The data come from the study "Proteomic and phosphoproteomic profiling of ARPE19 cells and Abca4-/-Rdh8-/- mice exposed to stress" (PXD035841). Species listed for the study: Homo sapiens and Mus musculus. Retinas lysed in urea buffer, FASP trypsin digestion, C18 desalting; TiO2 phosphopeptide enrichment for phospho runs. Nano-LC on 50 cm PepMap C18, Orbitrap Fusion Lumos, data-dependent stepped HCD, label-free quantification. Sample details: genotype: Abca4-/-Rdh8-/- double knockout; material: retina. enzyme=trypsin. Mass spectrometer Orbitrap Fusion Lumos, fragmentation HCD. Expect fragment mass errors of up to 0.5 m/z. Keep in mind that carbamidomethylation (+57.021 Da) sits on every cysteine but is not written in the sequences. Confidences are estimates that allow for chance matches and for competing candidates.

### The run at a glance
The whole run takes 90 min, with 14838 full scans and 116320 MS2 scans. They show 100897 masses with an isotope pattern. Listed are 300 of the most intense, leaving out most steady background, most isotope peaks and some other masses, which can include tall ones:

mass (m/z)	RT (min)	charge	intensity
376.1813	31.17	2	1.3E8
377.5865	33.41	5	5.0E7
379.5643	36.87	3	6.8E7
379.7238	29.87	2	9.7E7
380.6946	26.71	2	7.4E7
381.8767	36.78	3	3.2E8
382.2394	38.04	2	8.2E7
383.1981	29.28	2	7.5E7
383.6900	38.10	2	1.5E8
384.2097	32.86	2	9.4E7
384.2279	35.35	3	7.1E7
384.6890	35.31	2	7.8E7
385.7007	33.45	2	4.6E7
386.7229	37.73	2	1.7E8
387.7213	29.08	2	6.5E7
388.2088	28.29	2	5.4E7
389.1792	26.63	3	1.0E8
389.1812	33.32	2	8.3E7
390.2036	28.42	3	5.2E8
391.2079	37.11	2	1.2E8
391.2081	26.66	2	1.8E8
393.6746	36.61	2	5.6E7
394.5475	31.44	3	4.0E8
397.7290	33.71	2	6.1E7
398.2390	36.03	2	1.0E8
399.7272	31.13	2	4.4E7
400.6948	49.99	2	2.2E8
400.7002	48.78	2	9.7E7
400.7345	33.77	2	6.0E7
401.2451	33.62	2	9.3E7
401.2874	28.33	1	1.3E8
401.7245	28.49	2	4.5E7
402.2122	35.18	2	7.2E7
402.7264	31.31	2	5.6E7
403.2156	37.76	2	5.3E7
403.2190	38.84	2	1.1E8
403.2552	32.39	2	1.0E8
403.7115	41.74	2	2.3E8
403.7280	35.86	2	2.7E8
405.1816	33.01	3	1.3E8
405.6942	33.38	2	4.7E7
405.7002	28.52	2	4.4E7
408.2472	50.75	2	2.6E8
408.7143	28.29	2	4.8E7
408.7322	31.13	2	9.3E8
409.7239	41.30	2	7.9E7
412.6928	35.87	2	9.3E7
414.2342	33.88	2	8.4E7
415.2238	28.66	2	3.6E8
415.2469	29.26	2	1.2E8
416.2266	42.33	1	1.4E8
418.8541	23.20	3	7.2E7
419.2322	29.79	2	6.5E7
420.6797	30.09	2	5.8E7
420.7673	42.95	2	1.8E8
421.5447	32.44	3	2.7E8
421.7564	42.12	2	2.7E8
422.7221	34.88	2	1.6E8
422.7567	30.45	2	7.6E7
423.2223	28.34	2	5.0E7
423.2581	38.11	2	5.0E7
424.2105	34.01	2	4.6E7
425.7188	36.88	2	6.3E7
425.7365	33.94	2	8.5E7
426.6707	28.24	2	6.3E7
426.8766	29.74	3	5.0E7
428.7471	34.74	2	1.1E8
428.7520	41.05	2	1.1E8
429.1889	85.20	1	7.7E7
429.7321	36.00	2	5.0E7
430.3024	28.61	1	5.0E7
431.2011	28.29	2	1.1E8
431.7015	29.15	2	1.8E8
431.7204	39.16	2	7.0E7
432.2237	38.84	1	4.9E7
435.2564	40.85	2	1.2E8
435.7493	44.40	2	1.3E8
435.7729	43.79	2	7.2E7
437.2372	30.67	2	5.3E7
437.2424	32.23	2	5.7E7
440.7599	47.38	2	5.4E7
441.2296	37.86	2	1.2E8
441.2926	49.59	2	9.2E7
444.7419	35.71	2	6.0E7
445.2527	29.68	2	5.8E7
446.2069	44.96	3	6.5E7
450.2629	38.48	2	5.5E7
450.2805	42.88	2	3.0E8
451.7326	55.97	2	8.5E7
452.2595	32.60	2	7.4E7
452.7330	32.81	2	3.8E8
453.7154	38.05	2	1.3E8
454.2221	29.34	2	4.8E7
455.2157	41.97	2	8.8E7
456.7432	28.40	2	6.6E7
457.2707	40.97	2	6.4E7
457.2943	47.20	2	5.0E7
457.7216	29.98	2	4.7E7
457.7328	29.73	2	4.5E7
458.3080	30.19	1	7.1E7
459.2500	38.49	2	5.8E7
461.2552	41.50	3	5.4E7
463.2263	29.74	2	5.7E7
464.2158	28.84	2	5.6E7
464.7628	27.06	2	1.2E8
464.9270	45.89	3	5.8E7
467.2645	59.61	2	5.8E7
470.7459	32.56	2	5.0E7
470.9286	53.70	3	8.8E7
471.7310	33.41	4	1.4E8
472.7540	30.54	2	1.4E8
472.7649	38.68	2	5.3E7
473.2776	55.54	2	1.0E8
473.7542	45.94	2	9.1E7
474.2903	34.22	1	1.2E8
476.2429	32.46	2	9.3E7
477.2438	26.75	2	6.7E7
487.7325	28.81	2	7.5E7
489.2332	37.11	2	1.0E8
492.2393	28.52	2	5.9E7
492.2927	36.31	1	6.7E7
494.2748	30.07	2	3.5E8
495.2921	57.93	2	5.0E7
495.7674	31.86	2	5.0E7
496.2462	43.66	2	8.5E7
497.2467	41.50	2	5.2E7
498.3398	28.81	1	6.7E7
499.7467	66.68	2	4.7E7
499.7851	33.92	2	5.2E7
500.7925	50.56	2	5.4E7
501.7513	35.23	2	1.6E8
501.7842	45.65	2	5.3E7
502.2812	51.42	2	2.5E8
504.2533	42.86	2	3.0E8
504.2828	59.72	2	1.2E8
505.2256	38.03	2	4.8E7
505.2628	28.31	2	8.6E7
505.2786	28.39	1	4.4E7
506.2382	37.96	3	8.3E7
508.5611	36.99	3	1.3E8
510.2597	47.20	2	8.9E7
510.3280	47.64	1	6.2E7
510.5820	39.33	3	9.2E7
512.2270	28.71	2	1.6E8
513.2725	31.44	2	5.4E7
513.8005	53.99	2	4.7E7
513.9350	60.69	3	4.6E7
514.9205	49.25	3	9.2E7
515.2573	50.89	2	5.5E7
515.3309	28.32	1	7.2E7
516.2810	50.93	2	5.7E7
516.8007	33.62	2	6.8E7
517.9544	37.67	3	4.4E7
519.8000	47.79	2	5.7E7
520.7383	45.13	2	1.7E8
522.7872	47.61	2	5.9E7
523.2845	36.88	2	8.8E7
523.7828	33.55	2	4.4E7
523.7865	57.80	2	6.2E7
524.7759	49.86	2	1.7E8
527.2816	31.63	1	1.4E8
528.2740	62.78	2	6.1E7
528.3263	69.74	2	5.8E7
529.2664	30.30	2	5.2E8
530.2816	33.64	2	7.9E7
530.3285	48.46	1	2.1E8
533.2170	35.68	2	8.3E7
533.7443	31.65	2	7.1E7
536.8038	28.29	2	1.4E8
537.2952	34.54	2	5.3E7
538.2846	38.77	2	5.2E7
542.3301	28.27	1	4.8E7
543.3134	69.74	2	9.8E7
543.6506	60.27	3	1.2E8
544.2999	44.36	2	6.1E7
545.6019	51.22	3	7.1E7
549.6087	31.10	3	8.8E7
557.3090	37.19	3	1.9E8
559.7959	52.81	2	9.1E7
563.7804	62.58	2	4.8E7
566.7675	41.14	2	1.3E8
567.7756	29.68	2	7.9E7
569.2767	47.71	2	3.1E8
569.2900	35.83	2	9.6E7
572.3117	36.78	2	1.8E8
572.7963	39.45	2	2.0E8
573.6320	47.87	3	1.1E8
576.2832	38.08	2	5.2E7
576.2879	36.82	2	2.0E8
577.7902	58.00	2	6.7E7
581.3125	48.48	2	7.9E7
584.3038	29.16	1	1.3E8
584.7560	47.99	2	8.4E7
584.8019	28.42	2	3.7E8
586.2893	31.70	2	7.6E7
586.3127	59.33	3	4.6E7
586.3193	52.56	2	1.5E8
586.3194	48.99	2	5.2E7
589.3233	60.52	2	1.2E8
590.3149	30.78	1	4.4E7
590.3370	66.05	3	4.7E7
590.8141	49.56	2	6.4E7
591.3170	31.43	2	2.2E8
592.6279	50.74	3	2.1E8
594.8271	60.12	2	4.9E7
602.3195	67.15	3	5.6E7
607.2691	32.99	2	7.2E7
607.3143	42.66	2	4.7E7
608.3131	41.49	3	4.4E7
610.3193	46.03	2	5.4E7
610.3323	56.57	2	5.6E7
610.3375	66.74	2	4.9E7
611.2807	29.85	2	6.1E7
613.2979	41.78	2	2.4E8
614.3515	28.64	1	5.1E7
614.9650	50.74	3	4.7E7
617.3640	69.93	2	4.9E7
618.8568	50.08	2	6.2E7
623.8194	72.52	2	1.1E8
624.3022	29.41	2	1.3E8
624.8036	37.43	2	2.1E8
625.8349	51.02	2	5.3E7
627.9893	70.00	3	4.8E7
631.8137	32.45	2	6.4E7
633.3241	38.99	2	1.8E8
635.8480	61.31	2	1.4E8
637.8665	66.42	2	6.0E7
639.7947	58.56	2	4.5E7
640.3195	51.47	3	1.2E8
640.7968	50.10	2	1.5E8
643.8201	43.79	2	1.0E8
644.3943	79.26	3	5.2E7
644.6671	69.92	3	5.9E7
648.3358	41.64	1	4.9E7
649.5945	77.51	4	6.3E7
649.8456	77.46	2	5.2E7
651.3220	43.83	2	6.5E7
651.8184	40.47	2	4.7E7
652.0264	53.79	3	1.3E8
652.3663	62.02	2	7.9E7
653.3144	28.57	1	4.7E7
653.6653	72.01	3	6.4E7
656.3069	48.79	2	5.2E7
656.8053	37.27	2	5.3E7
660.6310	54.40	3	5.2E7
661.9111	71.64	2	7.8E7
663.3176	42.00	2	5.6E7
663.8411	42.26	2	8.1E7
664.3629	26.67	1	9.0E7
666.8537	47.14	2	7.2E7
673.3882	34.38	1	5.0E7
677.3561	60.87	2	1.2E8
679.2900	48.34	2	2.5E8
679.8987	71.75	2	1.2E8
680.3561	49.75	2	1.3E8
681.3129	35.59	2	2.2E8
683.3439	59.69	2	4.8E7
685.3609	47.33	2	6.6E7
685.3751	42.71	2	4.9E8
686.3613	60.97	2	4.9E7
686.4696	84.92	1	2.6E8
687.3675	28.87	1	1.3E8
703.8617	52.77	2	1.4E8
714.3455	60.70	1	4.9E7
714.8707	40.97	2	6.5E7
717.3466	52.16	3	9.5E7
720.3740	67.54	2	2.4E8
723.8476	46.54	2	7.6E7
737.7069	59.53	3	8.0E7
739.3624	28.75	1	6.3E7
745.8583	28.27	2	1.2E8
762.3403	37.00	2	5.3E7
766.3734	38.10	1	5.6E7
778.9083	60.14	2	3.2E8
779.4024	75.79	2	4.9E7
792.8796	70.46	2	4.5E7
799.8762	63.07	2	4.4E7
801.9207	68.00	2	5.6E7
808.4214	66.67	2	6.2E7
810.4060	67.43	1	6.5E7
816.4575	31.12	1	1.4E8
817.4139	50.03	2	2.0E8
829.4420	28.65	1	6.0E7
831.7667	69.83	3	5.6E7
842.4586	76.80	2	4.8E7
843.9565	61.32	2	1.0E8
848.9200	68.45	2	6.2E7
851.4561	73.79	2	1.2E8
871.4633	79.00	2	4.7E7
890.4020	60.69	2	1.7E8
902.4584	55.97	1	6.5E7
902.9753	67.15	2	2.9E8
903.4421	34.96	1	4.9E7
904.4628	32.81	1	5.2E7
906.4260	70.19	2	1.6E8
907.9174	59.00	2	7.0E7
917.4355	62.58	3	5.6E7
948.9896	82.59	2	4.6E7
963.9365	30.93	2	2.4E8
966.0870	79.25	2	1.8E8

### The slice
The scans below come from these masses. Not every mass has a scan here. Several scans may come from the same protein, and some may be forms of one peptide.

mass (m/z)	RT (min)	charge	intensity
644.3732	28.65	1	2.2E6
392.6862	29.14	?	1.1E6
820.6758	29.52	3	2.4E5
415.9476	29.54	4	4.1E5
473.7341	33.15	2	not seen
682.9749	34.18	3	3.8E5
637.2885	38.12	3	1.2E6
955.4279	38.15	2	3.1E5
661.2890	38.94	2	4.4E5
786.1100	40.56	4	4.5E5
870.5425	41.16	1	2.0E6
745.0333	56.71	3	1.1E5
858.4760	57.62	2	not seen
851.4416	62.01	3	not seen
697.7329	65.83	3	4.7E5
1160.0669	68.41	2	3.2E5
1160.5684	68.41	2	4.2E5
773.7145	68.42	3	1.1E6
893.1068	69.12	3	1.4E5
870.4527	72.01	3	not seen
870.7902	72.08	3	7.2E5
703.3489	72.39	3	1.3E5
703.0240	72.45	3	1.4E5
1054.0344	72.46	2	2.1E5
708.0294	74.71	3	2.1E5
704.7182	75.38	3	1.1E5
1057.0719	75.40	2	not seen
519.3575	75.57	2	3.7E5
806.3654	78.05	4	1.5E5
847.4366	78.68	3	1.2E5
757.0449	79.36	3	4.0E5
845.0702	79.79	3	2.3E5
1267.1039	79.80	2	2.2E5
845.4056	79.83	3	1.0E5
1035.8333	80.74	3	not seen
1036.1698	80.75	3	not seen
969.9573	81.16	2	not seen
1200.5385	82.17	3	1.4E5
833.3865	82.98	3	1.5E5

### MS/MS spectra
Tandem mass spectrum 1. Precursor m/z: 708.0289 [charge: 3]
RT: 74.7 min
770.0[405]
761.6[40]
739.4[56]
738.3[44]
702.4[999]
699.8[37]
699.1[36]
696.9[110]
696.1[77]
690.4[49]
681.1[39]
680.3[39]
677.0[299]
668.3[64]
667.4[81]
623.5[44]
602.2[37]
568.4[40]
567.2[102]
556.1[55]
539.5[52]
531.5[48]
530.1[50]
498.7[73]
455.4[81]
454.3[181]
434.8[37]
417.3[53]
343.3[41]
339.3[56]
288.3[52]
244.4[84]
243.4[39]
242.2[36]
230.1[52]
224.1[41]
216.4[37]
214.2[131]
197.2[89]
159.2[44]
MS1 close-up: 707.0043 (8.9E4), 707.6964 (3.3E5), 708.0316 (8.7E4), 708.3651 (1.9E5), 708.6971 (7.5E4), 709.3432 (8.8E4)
Assignments:
288.3,y2 +LR
417.3,y3 +E
667.4,y5 +HL
738.3,y6 +A
242.2,b2 +QL
224.1,b2-H2O
454.3,b4-NH3
567.2,b5-NH3
214.2,a2
159.2,immonium W
Suggested sequence: QLNDLWDQIEQAHLELR as its M+1 isotope 55%; QLNDLWDQIEQ[Deamidated]AHLELR 15%; QLN[Deamidated]DLWDQIEQAHLELR 5%; QLNDLWDQ[Deamidated]IEQAHLELR 5%; another sequence or form 20%
Protein: Cell division cycle 5-like protein (Cdc5l, Q6A068)

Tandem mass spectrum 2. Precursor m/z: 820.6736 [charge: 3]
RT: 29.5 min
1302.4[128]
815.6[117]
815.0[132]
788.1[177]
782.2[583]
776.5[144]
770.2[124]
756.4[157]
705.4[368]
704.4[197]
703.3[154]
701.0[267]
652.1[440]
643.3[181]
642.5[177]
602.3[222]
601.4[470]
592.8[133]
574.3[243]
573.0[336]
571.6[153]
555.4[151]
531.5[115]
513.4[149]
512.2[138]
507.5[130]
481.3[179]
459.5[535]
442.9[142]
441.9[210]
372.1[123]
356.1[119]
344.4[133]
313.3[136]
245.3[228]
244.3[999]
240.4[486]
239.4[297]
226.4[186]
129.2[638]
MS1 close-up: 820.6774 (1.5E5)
Assignments: none
Suggested sequence: no confident match

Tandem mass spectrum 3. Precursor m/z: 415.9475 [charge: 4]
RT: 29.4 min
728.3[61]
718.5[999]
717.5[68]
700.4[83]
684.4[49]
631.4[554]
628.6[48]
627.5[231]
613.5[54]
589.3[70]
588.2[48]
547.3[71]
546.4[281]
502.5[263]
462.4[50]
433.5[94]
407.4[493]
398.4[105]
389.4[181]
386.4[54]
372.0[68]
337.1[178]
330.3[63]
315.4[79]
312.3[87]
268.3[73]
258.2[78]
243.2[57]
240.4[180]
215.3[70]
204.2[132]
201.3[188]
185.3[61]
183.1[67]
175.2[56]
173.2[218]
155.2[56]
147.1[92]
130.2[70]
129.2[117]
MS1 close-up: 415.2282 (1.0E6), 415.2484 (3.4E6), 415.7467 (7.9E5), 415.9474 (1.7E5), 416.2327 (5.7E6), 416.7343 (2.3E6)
Assignments: none
Suggested sequence: unidentified

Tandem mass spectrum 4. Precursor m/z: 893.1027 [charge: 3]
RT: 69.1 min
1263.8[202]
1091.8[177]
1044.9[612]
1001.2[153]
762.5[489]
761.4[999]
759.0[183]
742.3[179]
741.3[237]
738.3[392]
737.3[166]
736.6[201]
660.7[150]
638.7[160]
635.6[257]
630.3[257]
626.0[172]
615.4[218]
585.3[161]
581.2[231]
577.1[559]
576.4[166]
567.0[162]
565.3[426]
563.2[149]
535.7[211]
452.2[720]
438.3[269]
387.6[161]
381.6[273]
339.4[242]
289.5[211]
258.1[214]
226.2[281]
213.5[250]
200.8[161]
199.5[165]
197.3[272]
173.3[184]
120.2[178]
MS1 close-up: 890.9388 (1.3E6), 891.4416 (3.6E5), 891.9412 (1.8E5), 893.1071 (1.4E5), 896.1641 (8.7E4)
Assignments:
452.2,y3 +YNR
565.3,y4 +I
761.4,y6 +PV
381.6,y6^2
199.5,b3^2 +IFH
741.3,b6 +DLD
736.6,y12-H2O^2
762.5,y6 iso1
Suggested sequence: IFHDLDMLTTVQEENEPVIYNR as its M+1 isotope 40%; IFHDLDMLTTVQEEN[Deamidated]EPVIYNR 30%; IFHDLDMLTTVQ[Deamidated]EENEPVIYNR 10%; another sequence or form 20%
Protein: Serine beta-lactamase-like protein LACTB, mitochondrial (Lactb, Q9EP89), if the peptide is right

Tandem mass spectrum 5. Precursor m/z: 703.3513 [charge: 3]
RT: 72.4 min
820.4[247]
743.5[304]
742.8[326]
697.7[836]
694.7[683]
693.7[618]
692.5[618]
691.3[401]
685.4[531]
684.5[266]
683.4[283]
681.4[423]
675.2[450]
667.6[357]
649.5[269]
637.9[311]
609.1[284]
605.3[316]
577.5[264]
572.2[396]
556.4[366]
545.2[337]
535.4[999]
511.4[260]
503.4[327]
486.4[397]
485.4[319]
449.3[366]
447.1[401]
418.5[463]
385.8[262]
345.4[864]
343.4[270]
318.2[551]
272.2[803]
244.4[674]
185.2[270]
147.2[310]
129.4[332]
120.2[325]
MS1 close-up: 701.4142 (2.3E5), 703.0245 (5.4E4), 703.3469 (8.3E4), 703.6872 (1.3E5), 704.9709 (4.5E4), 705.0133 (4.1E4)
Assignments:
147.2,y1 +K
244.4,y2 +P
345.4,y3 +T
605.3,y5 +LF
692.5,y6 +S
511.4,y9^2 +LSQ[Deamidated]
503.4,b4
697.7,parent-H2O^3
120.2,immonium F
Suggested sequence: FPEEEAPSTVLSQ[Deamidated]SLFTPK 40%; FPEEEAPSTVLSQSLFTPK as its M+1 isotope 25%; another sequence or form 35%
Either deamidation, or the instrument picked a heavier isotope.
Protein: Dolichyl-diphosphooligosaccharide--protein glycosyltransferase subunit 2 (Rpn2, Q9DBG6), if the peptide is right

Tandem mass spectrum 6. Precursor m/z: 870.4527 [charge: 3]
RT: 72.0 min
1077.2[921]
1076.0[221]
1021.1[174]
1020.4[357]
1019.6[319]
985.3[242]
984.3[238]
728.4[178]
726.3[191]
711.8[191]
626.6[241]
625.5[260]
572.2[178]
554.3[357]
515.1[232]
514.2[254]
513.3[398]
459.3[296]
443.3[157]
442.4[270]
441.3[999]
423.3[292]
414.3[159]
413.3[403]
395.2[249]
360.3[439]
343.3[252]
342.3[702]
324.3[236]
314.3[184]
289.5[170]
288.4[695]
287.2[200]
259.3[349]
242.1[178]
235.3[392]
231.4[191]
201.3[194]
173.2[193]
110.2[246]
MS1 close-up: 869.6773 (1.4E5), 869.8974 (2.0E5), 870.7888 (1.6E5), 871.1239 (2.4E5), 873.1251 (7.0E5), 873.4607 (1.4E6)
Assignments:
288.4,y2 +LR
984.3,y18^2
1019.6,y19^2 +A
1076.0,y20^2 +L
259.3,b2 +EE
360.3,b3 +T
459.3,b4 +V
572.2,b5 +L
342.3,b3-H2O
441.3,b4-H2O
554.3,b5-H2O
625.5,b6-H2O
231.4,a2
110.2,immonium H
442.4,b4-H2O iso1
Suggested sequence: EETVLATVQALQTASHLSQQADLR 90%
Protein: Dolichyl-diphosphooligosaccharide--protein glycosyltransferase subunit 2 (Rpn2, Q9DBG6)

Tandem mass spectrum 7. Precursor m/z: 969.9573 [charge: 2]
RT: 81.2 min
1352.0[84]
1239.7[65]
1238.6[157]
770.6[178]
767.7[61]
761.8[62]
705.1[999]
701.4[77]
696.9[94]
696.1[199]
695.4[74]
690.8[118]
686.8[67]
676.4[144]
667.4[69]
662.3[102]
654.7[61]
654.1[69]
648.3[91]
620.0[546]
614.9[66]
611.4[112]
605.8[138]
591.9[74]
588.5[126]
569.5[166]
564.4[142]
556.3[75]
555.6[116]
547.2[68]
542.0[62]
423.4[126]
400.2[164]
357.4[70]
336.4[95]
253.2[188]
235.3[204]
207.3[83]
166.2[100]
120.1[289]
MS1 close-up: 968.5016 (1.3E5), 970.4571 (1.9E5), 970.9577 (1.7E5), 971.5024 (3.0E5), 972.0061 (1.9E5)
Assignments:
166.2,y1 +F
253.2,y2 +S
400.2,y3 +F
588.5,y5 +GM
701.4,y6 +I
357.4,b4
1238.6,b11
620.0,b11^2
1352.0,b12 +I
676.4,b12^2
705.1,b13^2 +G
770.6,b14^2 +M
235.3,y2-H2O
120.1,immonium F
1239.7,b11 iso1
Suggested sequence: TPGTWSHITEQIGMFSF 99%
Protein: Aspartate aminotransferase, cytoplasmic (Got1, P05201)

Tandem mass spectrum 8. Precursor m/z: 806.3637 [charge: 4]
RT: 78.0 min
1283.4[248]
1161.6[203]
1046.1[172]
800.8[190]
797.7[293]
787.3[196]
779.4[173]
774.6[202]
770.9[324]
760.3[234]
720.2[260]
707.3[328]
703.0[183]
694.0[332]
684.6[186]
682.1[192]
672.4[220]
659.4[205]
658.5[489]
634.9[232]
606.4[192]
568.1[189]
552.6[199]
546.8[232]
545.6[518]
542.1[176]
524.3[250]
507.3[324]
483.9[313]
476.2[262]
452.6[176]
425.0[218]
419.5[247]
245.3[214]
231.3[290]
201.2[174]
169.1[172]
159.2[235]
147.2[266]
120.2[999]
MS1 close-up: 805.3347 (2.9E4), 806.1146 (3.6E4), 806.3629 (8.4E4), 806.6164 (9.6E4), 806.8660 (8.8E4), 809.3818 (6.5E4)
Assignments:
147.2,y1 +K
545.6,y5
658.5,y6 +L
787.3,y7 +E
1046.1,y19^2
524.3,b4
419.5,b7^2 +PES
507.3,b4-NH3
120.2,immonium F
159.2,immonium W
546.8,y5 iso1
659.4,y6 iso1
Suggested sequence: QHEEPESFFTWFTDHSDAGADELGEVIK as its M+1 isotope 85%; another sequence or form 15%
Protein: Protein SET (Set, Q9EQU5)

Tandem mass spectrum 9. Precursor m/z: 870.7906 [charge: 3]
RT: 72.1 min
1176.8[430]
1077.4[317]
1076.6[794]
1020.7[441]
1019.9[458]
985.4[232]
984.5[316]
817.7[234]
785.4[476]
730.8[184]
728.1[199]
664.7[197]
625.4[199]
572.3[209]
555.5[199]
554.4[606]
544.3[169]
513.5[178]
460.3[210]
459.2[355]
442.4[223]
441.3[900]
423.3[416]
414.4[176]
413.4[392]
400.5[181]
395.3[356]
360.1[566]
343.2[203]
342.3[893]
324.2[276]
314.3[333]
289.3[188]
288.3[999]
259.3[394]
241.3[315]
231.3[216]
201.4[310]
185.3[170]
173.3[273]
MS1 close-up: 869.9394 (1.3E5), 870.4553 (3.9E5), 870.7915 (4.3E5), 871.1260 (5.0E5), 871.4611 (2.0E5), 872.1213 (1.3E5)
Assignments:
288.3,y2 +LR
817.7,y7
984.5,y18^2
1019.9,y19^2 +A
1076.6,y20^2 +L
1176.8,y22^2 +TV
259.3,b2 +EE
360.1,b3 +T
459.2,b4 +V
572.3,b5 +L
342.3,b3-H2O
441.3,b4-H2O
554.4,b5-H2O
625.4,b6-H2O
231.3,a2
544.3,a5
442.4,b4-H2O iso1
555.5,b5-H2O iso1
Suggested sequence: EETVLATVQALQ[Deamidated]TASHLSQQADLR 30%; EETVLATVQALQTASHLSQQADLR as its M+1 isotope 20%; EETVLATVQ[Deamidated]ALQTASHLSQQADLR 20%; another sequence or form 30%
Protein: Dolichyl-diphosphooligosaccharide--protein glycosyltransferase subunit 2 (Rpn2, Q9DBG6), if the peptide is right

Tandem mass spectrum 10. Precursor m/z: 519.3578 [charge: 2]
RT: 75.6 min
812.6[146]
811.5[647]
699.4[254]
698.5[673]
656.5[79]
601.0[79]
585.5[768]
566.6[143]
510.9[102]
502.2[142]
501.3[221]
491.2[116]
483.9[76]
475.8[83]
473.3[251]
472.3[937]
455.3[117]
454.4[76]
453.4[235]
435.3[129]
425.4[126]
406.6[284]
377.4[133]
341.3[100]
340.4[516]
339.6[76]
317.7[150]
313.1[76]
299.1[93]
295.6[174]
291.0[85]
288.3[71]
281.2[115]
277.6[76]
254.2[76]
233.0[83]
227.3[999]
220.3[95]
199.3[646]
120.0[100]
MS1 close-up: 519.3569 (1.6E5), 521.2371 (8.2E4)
Assignments:
288.3,y2 +LR
472.3,y4 +PS
585.5,y5 +L
698.5,y6 +L
811.5,y7 +L
406.6,y7^2
227.3,b2 +LL
340.4,b3 +L
453.4,b4 +L
566.6,b5 +L
455.3,y4-NH3
199.3,a2
425.4,a4
473.3,y4 iso1
699.4,y6 iso1
812.6,y7 iso1
Suggested sequence: LLLLLPSLR 99%
Protein: Photoreceptor-specific nuclear receptor (Nr2e3, Q9QXZ7)

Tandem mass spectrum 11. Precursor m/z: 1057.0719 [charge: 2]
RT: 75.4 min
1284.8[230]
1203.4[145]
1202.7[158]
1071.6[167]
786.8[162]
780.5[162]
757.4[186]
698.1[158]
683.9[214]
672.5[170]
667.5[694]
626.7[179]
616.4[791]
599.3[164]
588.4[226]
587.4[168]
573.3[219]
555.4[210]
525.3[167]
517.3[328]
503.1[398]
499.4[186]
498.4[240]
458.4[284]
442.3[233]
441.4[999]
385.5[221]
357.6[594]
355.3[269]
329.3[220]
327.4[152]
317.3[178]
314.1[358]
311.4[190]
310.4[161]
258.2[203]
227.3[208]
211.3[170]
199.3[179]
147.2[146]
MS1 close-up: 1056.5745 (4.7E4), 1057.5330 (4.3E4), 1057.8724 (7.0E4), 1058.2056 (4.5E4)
Assignments:
147.2,y1 +K
357.6,y3 +PL
458.4,y4 +T
573.3,y5 +D
672.5,y6 +V
786.8,y7 +N
1071.6,y10 +ALT
1202.7,y11 +M
227.3,b2 +IL
355.3,b3 +Q
555.4,b5 +EA
441.4,y4-NH3
780.5,b7-NH3
199.3,a2
327.4,a3
442.3,y4-NH3 iso1
Suggested sequence: ILQEAQNLMALTNVDTPLK as its M+1 isotope 80%; another sequence or form 20%
Protein: Cell division cycle 5-like protein (Cdc5l, Q6A068), if the peptide is right

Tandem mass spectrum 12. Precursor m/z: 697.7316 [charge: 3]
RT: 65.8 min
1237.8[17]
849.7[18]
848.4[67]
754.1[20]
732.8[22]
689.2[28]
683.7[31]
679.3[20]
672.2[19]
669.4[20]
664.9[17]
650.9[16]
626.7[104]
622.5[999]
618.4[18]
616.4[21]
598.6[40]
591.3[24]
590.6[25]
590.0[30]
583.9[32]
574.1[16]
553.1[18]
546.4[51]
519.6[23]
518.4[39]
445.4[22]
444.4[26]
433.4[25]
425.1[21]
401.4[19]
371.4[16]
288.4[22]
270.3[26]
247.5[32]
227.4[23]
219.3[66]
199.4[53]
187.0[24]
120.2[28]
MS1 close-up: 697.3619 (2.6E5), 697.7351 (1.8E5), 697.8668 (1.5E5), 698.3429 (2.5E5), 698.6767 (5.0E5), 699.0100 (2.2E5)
Assignments:
444.4,y4
591.3,y5 +M[Oxidation]
848.4,y7 +EK
622.5,b11^2
Suggested sequence: QVIGNHLKPKQEKM[Oxidation]PLSK 40%; another sequence or form 60%
Protein: Disintegrin and metalloproteinase domain-containing protein 30 (ADAM30, Q9UKF2, Homo sapiens), if the peptide is right

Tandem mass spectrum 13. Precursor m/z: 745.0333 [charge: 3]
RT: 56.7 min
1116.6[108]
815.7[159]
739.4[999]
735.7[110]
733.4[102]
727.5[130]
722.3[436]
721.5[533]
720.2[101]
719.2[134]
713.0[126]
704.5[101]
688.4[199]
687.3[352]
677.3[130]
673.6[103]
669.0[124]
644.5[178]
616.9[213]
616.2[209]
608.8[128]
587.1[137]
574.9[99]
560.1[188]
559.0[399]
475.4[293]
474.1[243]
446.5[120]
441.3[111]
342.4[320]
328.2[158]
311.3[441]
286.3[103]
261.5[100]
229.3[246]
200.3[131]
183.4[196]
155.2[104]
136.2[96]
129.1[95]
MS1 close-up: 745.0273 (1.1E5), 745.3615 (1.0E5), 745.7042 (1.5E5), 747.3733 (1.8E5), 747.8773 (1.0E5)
Assignments:
475.4,y3 +HYR
687.3,y5 +PD
1116.6,y9
559.0,y9^2
616.2,y10^2 +N[Deamidated]
721.5,y12^2 +PI
200.3,b2 +QA
328.2,b3 +Q
311.3,b3-NH3
815.7,y6 or y14^2
739.4,parent-H2O^3
136.2,immonium Y
688.4,y5 iso1
Suggested sequence: QAQYLGMPIN[Deamidated]GPFKPDHYR 40%; another sequence or form 60%
Protein: Adenosylhomocysteinase (Ahcy, P50247), if the peptide is right

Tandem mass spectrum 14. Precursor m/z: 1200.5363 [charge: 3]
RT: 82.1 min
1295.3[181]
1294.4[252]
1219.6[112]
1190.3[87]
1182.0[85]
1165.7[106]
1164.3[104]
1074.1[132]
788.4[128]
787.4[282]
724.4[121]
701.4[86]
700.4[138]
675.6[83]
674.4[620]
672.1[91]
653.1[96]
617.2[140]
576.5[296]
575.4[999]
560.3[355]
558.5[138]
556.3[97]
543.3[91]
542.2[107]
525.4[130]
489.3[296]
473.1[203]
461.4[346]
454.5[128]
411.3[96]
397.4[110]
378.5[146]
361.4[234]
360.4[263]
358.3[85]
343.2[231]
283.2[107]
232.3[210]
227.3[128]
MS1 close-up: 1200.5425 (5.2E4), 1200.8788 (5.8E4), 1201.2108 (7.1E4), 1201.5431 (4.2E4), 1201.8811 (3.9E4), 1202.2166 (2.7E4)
Assignments:
232.3,y2 +GR
360.4,y3 +Q
461.4,y4 +T
575.4,y5 +N
674.4,y6 +V
787.4,y7 +L
1294.4,y24^2
489.3,b4
560.3,b5 +A
617.2,b6 +G
542.2,b5-H2O
343.2,b3-H2O or y3-NH3
576.5,y5 iso1
675.6,y6 iso1
788.4,y7 iso1
Suggested sequence: CSLQAGPGQNPESQGGPAPEMDNLMDMLVNTQGR 90%
Protein: Purkinje cell protein 2 (Pcp2, P12660)

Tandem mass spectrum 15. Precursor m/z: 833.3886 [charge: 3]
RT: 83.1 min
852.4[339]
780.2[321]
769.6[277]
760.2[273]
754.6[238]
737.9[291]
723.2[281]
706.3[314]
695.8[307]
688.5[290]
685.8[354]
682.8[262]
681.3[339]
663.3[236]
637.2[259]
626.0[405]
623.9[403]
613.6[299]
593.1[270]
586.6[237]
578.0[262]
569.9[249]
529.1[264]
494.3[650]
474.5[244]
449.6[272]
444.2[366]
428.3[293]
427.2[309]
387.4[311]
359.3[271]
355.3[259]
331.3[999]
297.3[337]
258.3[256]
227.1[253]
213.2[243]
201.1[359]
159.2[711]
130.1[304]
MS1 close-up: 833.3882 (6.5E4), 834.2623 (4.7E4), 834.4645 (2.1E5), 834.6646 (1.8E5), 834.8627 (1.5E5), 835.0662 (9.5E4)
Assignments: none
Suggested sequence: not identified

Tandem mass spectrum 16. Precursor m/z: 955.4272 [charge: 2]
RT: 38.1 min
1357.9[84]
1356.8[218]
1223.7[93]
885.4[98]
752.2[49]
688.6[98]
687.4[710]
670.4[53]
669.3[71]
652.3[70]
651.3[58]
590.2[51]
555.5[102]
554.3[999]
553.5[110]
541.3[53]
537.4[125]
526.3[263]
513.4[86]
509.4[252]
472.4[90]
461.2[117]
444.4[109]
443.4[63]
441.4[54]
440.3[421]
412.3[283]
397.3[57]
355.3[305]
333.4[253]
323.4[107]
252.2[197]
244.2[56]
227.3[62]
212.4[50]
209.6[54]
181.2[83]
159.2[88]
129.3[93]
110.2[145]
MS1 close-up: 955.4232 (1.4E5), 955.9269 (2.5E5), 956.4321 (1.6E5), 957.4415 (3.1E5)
Assignments:
333.4,y2 +WK
461.2,y3 +Q
590.2,y4 +E
687.4,y5 +P
885.4,y7 +PT
1356.8,y12
440.3,b4
554.3,b5 +N
651.3,b6 +P
513.4,b10^2
1223.7,b12 +PT
129.3,y1-H2O
443.4,y3-H2O
444.4,y3-NH3
669.3,y5-H2O
537.4,b5-NH3
412.3,a4
526.3,a5
110.2,immonium H
159.2,immonium W
441.4,b4 iso1
555.5,b5 iso1
688.6,y5 iso1
1357.9,y12 iso1
Suggested sequence: ACAHNPTGTDPTPEQWK 99%
Protein: Aspartate aminotransferase, cytoplasmic (Got1, P05201)

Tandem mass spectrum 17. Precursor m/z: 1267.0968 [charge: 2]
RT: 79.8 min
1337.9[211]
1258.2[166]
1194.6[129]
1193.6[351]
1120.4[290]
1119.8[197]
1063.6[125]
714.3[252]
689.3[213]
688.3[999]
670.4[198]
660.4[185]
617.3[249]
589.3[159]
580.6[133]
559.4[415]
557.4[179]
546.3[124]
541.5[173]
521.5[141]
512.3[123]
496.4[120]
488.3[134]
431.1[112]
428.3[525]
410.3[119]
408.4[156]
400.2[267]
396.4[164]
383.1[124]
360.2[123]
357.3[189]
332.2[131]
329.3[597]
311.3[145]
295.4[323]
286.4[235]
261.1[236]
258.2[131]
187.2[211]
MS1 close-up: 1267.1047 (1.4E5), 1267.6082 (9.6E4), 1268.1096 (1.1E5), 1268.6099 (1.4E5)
Assignments:
295.4,y2 +FE
408.4,y3 +L
521.5,y4 +L
329.3,b4
428.3,b5 +V
559.4,b6 +M
688.3,b7 +E
1120.4,b21^2
1193.6,b22^2 +F
311.3,b4-H2O
410.3,b5-H2O
541.5,b6-H2O
670.4,b7-H2O
660.4,a7 or y11-H2O^2
1258.2,parent-H2O^2
689.3,b7 iso1
Suggested sequence: AAGEVMEPANLLAEEKDEDLLFE 90%
Protein: V-type proton ATPase subunit D (Atp6v1d, P57746)

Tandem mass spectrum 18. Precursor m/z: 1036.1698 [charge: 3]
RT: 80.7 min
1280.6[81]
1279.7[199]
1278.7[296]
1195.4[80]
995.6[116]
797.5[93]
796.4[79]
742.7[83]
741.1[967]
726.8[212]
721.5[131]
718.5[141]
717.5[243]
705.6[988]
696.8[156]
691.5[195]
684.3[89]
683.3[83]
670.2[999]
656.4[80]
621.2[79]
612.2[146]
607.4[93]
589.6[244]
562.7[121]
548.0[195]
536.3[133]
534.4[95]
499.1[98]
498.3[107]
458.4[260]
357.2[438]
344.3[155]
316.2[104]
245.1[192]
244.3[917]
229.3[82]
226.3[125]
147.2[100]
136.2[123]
Assignments:
147.2,y1 +K
244.3,y2 +P
357.2,y3 +L
458.4,y4 +T
589.6,y5 +M
717.5,y6 +Q
1278.7,y11
721.5,y12^2 +Y
536.3,b5
607.4,b6 +A
995.6,b9 +CDI
498.3,b9^2
548.0,b10^2 +V
612.2,b11^2 +E
670.2,b12^2 +D
705.6,b13^2 +A
741.1,b14^2 +A
797.5,b15^2 +I
1195.4,b22^2
226.3,y2-H2O
136.2,immonium Y
718.5,y6 iso1
1279.7,y11 iso1
Suggested sequence: ADVIHACDIVEDAAIAYGYNNIQMTLPK as its M+1 isotope 50%; ADVIHACDIVEDAAIAYGYN[Deamidated]NIQMTLPK 10%; ADVIHACDIVEDAAIAYGYNN[Deamidated]IQMTLPK 10%; another sequence or form 30%
Protein: Phenylalanine--tRNA ligase beta subunit (Farsb, Q9WUA2), if the peptide is right

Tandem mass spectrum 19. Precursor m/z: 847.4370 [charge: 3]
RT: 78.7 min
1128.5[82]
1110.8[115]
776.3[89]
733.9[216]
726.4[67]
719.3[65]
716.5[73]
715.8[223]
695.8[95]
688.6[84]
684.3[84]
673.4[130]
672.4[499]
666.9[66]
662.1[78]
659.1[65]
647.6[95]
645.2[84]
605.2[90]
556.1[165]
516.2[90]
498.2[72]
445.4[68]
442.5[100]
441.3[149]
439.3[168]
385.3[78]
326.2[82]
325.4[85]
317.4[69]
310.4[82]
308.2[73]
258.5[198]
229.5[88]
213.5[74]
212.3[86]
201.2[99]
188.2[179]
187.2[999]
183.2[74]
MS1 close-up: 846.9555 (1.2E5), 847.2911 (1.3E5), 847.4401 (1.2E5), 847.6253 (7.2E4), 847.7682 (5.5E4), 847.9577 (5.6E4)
Assignments:
317.4,y3 +GLK
445.4,y4 +Q
688.6,y6 +QD
666.9,y12^2
715.8,y13^2 +P
201.2,b3^2 +RFP
516.2,b4 +D
672.4,b6 +GV
385.3,b7^2 +P
1110.8,b10 +LLD
556.1,b10^2
776.3,b14^2
673.4,b6 iso1
Suggested sequence: RFPDGVPLLDPIDDMGIQDQGLK as its M+1 isotope 90%
Protein: Exosome RNA helicase MTR4 (Mtrex, Q9CZU3)

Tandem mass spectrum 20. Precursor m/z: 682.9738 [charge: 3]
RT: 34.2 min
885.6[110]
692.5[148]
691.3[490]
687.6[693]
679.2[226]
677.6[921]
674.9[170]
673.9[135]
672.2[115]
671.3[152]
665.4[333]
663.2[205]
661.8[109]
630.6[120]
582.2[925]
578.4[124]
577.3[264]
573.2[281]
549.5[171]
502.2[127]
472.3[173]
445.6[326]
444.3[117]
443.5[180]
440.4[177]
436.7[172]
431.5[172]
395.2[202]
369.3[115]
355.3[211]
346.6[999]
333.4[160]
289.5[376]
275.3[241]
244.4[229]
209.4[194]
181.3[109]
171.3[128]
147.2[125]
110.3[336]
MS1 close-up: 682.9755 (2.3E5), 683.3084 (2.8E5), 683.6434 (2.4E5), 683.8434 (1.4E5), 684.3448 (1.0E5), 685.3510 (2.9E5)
Relative to scan 16, this peptide measures about 137.06 Da heavier. Shared peaks include that scan's y2, y5 and y7. Moved by the same mass, divided by the ion's charge: scan 16's b4 to 577.3 (b5 here), b5 to 691.3 (b6 here), b10^2 to 582.2 (b11^2 here).
Assignments:
147.2,y1 +K
333.4,y2 +W
687.6,y5 +PEQ
885.6,y7 +PT
679.2,y12^2
209.4,b2 +HA
369.3,b3 +C
440.4,b4 +A
577.3,b5 +H
289.5,b5^2
691.3,b6 +N
346.6,b6^2
445.6,b8^2 +PT
582.2,b11^2 +GTD
181.3,a2
443.5,y3-H2O or y7^2
630.6,y11^2 or b12^2
110.3,immonium H
578.4,b5 iso1
Suggested sequence: HACAHNPTGTDPTPEQWK 99%
Protein: Aspartate aminotransferase, cytoplasmic (Got1, P05201)

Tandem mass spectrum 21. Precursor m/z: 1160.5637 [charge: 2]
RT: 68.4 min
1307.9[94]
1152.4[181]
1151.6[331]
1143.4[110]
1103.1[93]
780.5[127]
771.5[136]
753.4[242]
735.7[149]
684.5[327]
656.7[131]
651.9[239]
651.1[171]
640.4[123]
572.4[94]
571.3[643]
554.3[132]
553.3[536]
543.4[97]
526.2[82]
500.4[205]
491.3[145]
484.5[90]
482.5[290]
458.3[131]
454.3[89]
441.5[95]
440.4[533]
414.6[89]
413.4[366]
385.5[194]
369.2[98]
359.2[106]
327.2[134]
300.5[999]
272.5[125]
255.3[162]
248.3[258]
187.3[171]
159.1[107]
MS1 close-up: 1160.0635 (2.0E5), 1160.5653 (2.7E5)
Assignments:
248.3,y2 +TK
491.3,y4 +NE
780.5,y6 +EC
1307.9,y10
187.3,b2 +DA
300.5,b3 +L
413.4,b4 +L
500.4,b5 +S
571.3,b6 +A
684.5,b7 +L
771.5,b8 +S
359.2,y3-H2O
482.5,b5-H2O
553.3,b6-H2O
753.4,b8-H2O
159.1,a2
385.5,a4
543.4,a6
554.3,b6-H2O iso1
572.4,b6 iso1
Suggested sequence: DALLSALSIQNYHLECNETK as its M+1 isotope 35%; DALLSALSIQ[Deamidated]NYHLECNETK 30%; DALLSALSIQN[Deamidated]YHLECNETK 20%
Protein: Spectrin beta chain, non-erythrocytic 1 (Sptbn1, Q62261)

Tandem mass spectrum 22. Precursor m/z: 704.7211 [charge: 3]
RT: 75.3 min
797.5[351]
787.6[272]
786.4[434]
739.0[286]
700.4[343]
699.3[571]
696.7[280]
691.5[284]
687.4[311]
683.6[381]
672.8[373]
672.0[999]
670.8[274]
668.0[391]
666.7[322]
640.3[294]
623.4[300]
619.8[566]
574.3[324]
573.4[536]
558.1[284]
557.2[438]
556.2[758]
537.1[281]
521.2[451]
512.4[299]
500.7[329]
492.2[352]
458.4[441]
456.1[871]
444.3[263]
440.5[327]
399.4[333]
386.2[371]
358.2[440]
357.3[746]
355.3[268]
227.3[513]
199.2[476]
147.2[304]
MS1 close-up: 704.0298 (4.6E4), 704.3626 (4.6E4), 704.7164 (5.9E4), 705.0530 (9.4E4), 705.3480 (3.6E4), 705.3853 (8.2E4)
Assignments:
147.2,y1 +K
357.3,y3 +PL
458.4,y4 +T
573.4,y5 +D
786.4,y7 +NV
444.3,y8^2 +T
500.7,y9^2 +L
227.3,b2 +IL
355.3,b3 +Q
683.6,b6 +EAQ
797.5,b7 +N
521.2,b9^2 +LM
512.4,b9-H2O^2
199.2,a2
Suggested sequence: ILQEAQNLMALTNVDTPLK 99%
Protein: Cell division cycle 5-like protein (Cdc5l, Q6A068)

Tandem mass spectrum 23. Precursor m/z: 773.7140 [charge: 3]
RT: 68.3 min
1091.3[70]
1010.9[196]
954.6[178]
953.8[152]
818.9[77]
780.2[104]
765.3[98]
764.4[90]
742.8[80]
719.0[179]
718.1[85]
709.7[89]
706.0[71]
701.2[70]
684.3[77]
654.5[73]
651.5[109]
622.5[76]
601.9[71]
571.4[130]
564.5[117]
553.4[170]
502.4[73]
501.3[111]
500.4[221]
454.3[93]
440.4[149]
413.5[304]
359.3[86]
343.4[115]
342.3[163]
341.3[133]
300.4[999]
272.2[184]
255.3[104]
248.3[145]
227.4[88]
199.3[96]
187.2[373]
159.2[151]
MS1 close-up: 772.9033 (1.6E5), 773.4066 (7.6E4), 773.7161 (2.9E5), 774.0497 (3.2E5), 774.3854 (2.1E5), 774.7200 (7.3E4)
Assignments:
248.3,y2 +TK
651.5,y5 +CNE
780.2,y6 +E
654.5,y10^2
1010.9,y17^2
187.2,b2 +DA
300.4,b3 +L
413.5,b4 +L
500.4,b5 +S
571.4,b6 +A
684.3,b7 +L
359.3,y3-H2O
553.4,b6-H2O
159.2,a2
272.2,a3
Suggested sequence: DALLSALSIQNYHLECNETK 99%
Protein: Spectrin beta chain, non-erythrocytic 1 (Sptbn1, Q62261)

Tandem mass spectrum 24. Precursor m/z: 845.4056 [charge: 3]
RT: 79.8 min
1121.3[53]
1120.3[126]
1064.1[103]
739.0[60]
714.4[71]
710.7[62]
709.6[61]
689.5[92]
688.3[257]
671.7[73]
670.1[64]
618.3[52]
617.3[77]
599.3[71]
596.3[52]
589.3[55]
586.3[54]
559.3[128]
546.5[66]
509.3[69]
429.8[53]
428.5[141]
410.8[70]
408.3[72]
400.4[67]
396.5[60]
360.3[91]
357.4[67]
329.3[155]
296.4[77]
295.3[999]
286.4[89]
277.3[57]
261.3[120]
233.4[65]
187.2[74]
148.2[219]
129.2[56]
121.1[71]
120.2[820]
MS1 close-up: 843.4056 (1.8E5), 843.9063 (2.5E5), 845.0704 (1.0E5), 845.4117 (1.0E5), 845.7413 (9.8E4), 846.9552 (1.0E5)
Assignments:
148.2,y1 +E
295.3,y2 +F
408.3,y3 +L
329.3,b4
428.5,b5 +V
559.3,b6 +M
688.3,b7 +E
1120.3,b21^2
277.3,y2-H2O
400.4,a5
120.2,immonium F
689.5,b7 iso1
Suggested sequence: AAGEVMEPANLLAEEKDEDLLFE as its M+1 isotope 70%; AAGEVMEPAN[Deamidated]LLAEEKDEDLLFE 15%; another sequence or form 15%
Either deamidation, or the instrument picked a heavier isotope.
Protein: V-type proton ATPase subunit D (Atp6v1d, P57746)

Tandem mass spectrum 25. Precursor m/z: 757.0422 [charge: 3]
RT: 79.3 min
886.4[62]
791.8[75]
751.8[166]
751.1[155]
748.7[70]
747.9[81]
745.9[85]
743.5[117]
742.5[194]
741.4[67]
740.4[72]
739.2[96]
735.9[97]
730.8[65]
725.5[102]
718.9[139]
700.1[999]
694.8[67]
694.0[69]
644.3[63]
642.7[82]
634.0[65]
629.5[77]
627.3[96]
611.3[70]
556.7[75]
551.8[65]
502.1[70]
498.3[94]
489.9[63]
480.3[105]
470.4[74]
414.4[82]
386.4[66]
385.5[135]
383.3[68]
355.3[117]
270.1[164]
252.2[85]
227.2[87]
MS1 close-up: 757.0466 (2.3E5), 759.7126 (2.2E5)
Assignments:
498.3,y4
611.3,y5 +L
725.5,y6 +N
470.4,y8^2 +LT
642.7,y12^2
700.1,y13^2 +D
629.5,y17^3
270.1,b3 +DGP
383.3,b4 +L
644.3,b6 +NM[Oxidation]
252.2,b3-H2O
627.3,b6-NH3
355.3,a4
480.3,y4-H2O or b5-NH3
Suggested sequence: DGPLNM[Oxidation]ILDDGGDLTNLIHTK as its M+1 isotope 55%; DGPLNM[Oxidation]ILDDGGDLTN[Deamidated]LIHTK 20%; DGPLN[Deamidated]M[Oxidation]ILDDGGDLTNLIHTK 10%; another sequence or form 15%
Protein: Adenosylhomocysteinase (Ahcy, P50247)

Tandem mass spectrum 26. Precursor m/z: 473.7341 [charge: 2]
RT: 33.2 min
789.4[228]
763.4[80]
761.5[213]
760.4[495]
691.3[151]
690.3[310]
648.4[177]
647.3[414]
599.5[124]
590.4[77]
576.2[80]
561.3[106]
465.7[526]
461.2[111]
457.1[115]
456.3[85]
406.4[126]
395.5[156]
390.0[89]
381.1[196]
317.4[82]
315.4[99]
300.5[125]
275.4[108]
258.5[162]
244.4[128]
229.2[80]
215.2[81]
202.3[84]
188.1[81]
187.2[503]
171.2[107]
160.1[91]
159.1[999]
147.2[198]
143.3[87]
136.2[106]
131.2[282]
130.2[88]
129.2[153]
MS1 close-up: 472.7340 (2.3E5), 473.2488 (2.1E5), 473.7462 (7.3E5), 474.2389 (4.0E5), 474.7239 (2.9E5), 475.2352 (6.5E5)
Assignments:
147.2,y1 +K
275.4,y2 +K
760.4,y8
381.1,y8^2
187.2,b2 +EG
315.4,b4 +AG
129.2,y1-H2O
159.1,a2
465.7,parent-NH3^2
761.5,y8 iso1
Suggested sequence: EGAGGANDKK 65%; QQEEERK 10%; another sequence or form 25%
Another sequence also explains some of the peaks.
Protein: Hypoxia-inducible factor 1-alpha (HIF1A, Q16665, Homo sapiens), if the peptide is right

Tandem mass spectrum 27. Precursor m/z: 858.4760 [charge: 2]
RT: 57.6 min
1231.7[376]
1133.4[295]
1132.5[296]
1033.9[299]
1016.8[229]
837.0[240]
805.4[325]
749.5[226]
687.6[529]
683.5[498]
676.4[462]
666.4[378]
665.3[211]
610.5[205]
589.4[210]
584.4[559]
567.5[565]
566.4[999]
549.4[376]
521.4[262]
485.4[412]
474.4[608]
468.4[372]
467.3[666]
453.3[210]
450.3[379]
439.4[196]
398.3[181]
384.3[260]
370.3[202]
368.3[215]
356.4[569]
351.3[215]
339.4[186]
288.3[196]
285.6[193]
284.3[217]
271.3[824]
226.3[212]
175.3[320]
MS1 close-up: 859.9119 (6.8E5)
Assignments:
175.3,y1 +R
288.3,y2 +L
474.4,y4 +SV
589.4,y5 +D
676.4,y6 +S
805.4,y7 +E
1132.5,y10 +VGK[Carbamyl]
1231.7,y11 +V
271.3,b3 +VGN
384.3,b4 +L
485.4,b5 +T
584.4,b6 +V
683.5,b7 +V
370.3,y3-NH3
467.3,b5-H2O
566.4,b6-H2O
666.4,b7-NH3
665.3,b7-H2O or b13^2
Suggested sequence: VGNLTVVGK[Carbamyl]ESDSVLR 90%
Protein: Aspartate aminotransferase, cytoplasmic (Got1, P05201)

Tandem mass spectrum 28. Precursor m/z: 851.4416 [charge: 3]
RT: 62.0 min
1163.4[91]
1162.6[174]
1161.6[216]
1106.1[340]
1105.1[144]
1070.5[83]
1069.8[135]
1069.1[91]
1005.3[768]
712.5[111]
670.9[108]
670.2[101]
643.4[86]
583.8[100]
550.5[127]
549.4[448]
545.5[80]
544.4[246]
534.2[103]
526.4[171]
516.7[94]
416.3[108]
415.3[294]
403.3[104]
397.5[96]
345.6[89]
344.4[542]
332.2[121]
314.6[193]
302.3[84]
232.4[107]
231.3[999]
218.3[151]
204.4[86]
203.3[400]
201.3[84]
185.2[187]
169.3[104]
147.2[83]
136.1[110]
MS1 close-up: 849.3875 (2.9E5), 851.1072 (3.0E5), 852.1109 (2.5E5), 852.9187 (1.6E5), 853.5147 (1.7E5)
Assignments: none
Suggested sequence: no confident match

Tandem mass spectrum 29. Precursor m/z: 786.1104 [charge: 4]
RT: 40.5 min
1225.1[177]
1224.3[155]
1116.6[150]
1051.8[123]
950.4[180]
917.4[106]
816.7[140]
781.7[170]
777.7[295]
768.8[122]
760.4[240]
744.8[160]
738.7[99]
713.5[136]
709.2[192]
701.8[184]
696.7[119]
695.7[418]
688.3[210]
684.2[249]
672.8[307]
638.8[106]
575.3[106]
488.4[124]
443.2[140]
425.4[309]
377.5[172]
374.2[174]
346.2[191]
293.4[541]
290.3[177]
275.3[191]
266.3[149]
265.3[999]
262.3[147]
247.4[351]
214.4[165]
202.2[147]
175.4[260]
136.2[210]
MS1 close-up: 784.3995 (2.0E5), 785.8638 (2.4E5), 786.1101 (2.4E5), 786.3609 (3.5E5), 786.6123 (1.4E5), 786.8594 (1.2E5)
Assignments:
175.4,y1 +R
425.4,y3 +LH
695.7,y11^2
760.4,y12^2 +E
672.8,y16^3
1051.8,y17^2 +S
701.8,y17^3
744.8,y18^3 +E
1224.3,y20^2 +SE
816.7,y20^3
917.4,y23^3 +NST
950.4,y24^3 +V
293.4,b2 +EY
275.3,b2-H2O
488.4,b4-H2O
575.3,b5-H2O
265.3,a2
136.2,immonium Y
Suggested sequence: EYVNSTSEESHDEDEIRPVQQQDLHR as its M+1 isotope 80%; another sequence or form 20%
Protein: Outer mitochondrial transmembrane helix translocase (Atad1, Q9D5T0), if the peptide is right

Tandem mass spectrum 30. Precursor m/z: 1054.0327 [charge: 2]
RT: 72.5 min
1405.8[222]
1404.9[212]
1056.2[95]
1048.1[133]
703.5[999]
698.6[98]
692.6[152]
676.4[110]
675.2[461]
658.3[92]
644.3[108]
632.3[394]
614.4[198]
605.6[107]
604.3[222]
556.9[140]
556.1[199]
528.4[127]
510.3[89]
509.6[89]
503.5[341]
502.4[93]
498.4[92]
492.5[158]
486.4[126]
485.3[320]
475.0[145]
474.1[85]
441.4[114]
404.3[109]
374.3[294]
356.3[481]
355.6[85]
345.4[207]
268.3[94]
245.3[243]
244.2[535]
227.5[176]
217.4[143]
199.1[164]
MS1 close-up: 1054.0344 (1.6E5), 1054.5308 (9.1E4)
Assignments:
244.2,y2 +PK
345.4,y3 +T
492.5,y4 +F
605.6,y5 +L
692.6,y6 +S
1404.9,y13
374.3,b3 +FPE
503.5,b4 +E
632.3,b5 +E
703.5,b6 +A
356.3,b3-H2O
485.3,b4-H2O
614.4,b5-H2O
217.4,a2
604.3,a5
486.4,b4-H2O iso1
1405.8,y13 iso1
Suggested sequence: FPEEEAPSTVLSQSLFTPK 99%
Protein: Dolichyl-diphosphooligosaccharide--protein glycosyltransferase subunit 2 (Rpn2, Q9DBG6)

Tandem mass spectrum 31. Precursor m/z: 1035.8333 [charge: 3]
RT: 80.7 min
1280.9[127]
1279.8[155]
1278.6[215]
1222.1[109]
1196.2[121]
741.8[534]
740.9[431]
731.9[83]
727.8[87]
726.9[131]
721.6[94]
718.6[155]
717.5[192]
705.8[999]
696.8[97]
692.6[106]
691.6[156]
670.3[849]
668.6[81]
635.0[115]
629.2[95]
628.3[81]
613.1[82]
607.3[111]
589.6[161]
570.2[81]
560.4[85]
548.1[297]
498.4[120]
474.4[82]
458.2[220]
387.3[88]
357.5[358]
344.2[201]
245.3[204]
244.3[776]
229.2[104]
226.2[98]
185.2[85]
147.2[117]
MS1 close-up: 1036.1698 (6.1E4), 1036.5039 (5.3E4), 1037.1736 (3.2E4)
Assignments:
147.2,y1 +K
244.3,y2 +P
357.5,y3 +L
458.2,y4 +T
589.6,y5 +M
717.5,y6 +Q
1278.6,y11
721.6,y12^2 +Y
607.3,b6
498.4,b9^2 +CDI
548.1,b10^2 +V
670.3,b12^2 +ED
740.9,b14^2 +AA
226.2,y2-H2O
731.9,b14-H2O^2
Suggested sequence: ADVIHACDIVEDAAIAYGYNNIQMTLPK 99%
Protein: Phenylalanine--tRNA ligase beta subunit (Farsb, Q9WUA2)

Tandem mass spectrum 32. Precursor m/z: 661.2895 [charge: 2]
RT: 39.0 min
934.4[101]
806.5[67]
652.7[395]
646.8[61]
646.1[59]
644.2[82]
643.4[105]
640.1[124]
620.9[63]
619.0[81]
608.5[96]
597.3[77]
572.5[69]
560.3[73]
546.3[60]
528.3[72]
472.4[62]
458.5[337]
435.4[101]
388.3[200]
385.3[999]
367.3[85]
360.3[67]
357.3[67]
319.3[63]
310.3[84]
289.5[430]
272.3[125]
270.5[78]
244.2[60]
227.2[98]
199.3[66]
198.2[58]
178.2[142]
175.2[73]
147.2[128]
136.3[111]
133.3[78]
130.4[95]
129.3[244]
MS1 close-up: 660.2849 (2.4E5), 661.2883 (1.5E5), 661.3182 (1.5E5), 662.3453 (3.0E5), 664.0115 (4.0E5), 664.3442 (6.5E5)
Assignments:
147.2,y1 +K
458.5,y4 +PVD
806.5,y7 +GMC
934.4,y9 +GA
289.5,b2 +CQ
388.3,b3 +V
129.3,y1-H2O
244.2,y2-H2O
572.5,y11-H2O^2
272.3,b2-NH3
133.3,a1
360.3,a3
652.7,parent-H2O^2
Suggested sequence: CQVGAGMCPVDK 90%
Protein: Photoreceptor-specific nuclear receptor (Nr2e3, Q9QXZ7)

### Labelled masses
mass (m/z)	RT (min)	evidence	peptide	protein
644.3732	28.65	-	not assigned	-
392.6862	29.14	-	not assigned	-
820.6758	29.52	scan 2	not assigned	-
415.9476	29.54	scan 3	not assigned	-
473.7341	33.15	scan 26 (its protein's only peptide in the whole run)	EGAGGANDKK (uncertain)	HIF1A, if the peptide is right (rests on one peptide)
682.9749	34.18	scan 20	HACAHNPTGTDPTPEQWK	Got1
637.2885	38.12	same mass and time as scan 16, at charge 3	ACAHNPTGTDPTPEQWK	Got1
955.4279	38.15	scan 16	ACAHNPTGTDPTPEQWK	Got1
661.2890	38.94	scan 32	CQVGAGMCPVDK	Nr2e3
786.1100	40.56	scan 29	EYVNSTSEESHDEDEIRPVQQQDLHR as its M+1 isotope (uncertain)	Atad1, if the peptide is right
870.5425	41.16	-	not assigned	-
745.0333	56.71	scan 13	QAQYLGMPIN[Deamidated]GPFKPDHYR (only a guess)	Ahcy, if the peptide is right
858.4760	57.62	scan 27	VGNLTVVGK[Carbamyl]ESDSVLR	Got1
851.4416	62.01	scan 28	not assigned	-
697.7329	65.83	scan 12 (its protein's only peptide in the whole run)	QVIGNHLKPKQEKM[Oxidation]PLSK (only a guess)	ADAM30, if the peptide is right (rests on one peptide)
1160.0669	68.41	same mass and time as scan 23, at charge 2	DALLSALSIQNYHLECNETK	Sptbn1
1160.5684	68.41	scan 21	DALLSALSIQNYHLECNETK as its M+1 isotope (modification uncertain)	Sptbn1
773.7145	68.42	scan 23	DALLSALSIQNYHLECNETK	Sptbn1
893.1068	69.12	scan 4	IFHDLDMLTTVQEENEPVIYNR as its M+1 isotope (only a guess)	Lactb, if the peptide is right
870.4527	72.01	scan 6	EETVLATVQALQTASHLSQQADLR	Rpn2
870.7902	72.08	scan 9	EETVLATVQALQ[Deamidated]TASHLSQQADLR (only a guess)	Rpn2, if the peptide is right
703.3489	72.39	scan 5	FPEEEAPSTVLSQ[Deamidated]SLFTPK (only a guess)	Rpn2, if the peptide is right
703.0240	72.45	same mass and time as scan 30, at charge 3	FPEEEAPSTVLSQSLFTPK	Rpn2
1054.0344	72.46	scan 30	FPEEEAPSTVLSQSLFTPK	Rpn2
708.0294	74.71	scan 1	QLNDLWDQIEQAHLELR as its M+1 isotope (modification uncertain)	Cdc5l
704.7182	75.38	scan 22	ILQEAQNLMALTNVDTPLK	Cdc5l
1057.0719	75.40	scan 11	ILQEAQNLMALTNVDTPLK as its M+1 isotope (uncertain)	Cdc5l, if the peptide is right
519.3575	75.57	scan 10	LLLLLPSLR	Nr2e3
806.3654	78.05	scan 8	QHEEPESFFTWFTDHSDAGADELGEVIK as its M+1 isotope	Set
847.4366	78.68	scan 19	RFPDGVPLLDPIDDMGIQDQGLK as its M+1 isotope	Mtrex
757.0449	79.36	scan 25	DGPLNM[Oxidation]ILDDGGDLTNLIHTK as its M+1 isotope (modification uncertain)	Ahcy
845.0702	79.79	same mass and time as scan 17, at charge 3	AAGEVMEPANLLAEEKDEDLLFE	Atp6v1d
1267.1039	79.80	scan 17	AAGEVMEPANLLAEEKDEDLLFE	Atp6v1d
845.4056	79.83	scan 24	AAGEVMEPANLLAEEKDEDLLFE as its M+1 isotope (uncertain)	Atp6v1d
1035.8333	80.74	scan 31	ADVIHACDIVEDAAIAYGYNNIQMTLPK	Farsb
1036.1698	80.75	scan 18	ADVIHACDIVEDAAIAYGYNNIQMTLPK as its M+1 isotope (uncertain)	Farsb, if the peptide is right
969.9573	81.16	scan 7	TPGTWSHITEQIGMFSF	Got1
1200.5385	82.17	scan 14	CSLQAGPGQNPESQGGPAPEMDNLMDMLVNTQGR	Pcp2
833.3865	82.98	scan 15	not assigned	-

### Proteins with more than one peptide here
- Scans 1 and 22: 2 peptides of Cell division cycle 5-like protein (Cdc5l, Q6A068). These scans cover residues 362-380 and 734-750 of its 802 residues. Scan 11 may belong here too.
- Scans 6 and 30: 2 peptides of Dolichyl-diphosphooligosaccharide--protein glycosyltransferase subunit 2 (Rpn2, Q9DBG6). These scans cover residues 155-178 and 505-523 of its 631 residues. Scans 5 and 9 may belong here too.
- Scans 7, 16, 20 and 27: 4 peptides of Aspartate aminotransferase, cytoplasmic (Got1, P05201). These scans cover residues 190-207, 268-283 and 347-363 of its 413 residues.
- Scans 10 and 32: 2 peptides of Photoreceptor-specific nuclear receptor (Nr2e3, Q9QXZ7). These scans cover residues 76-87 and 356-364 of its 395 residues.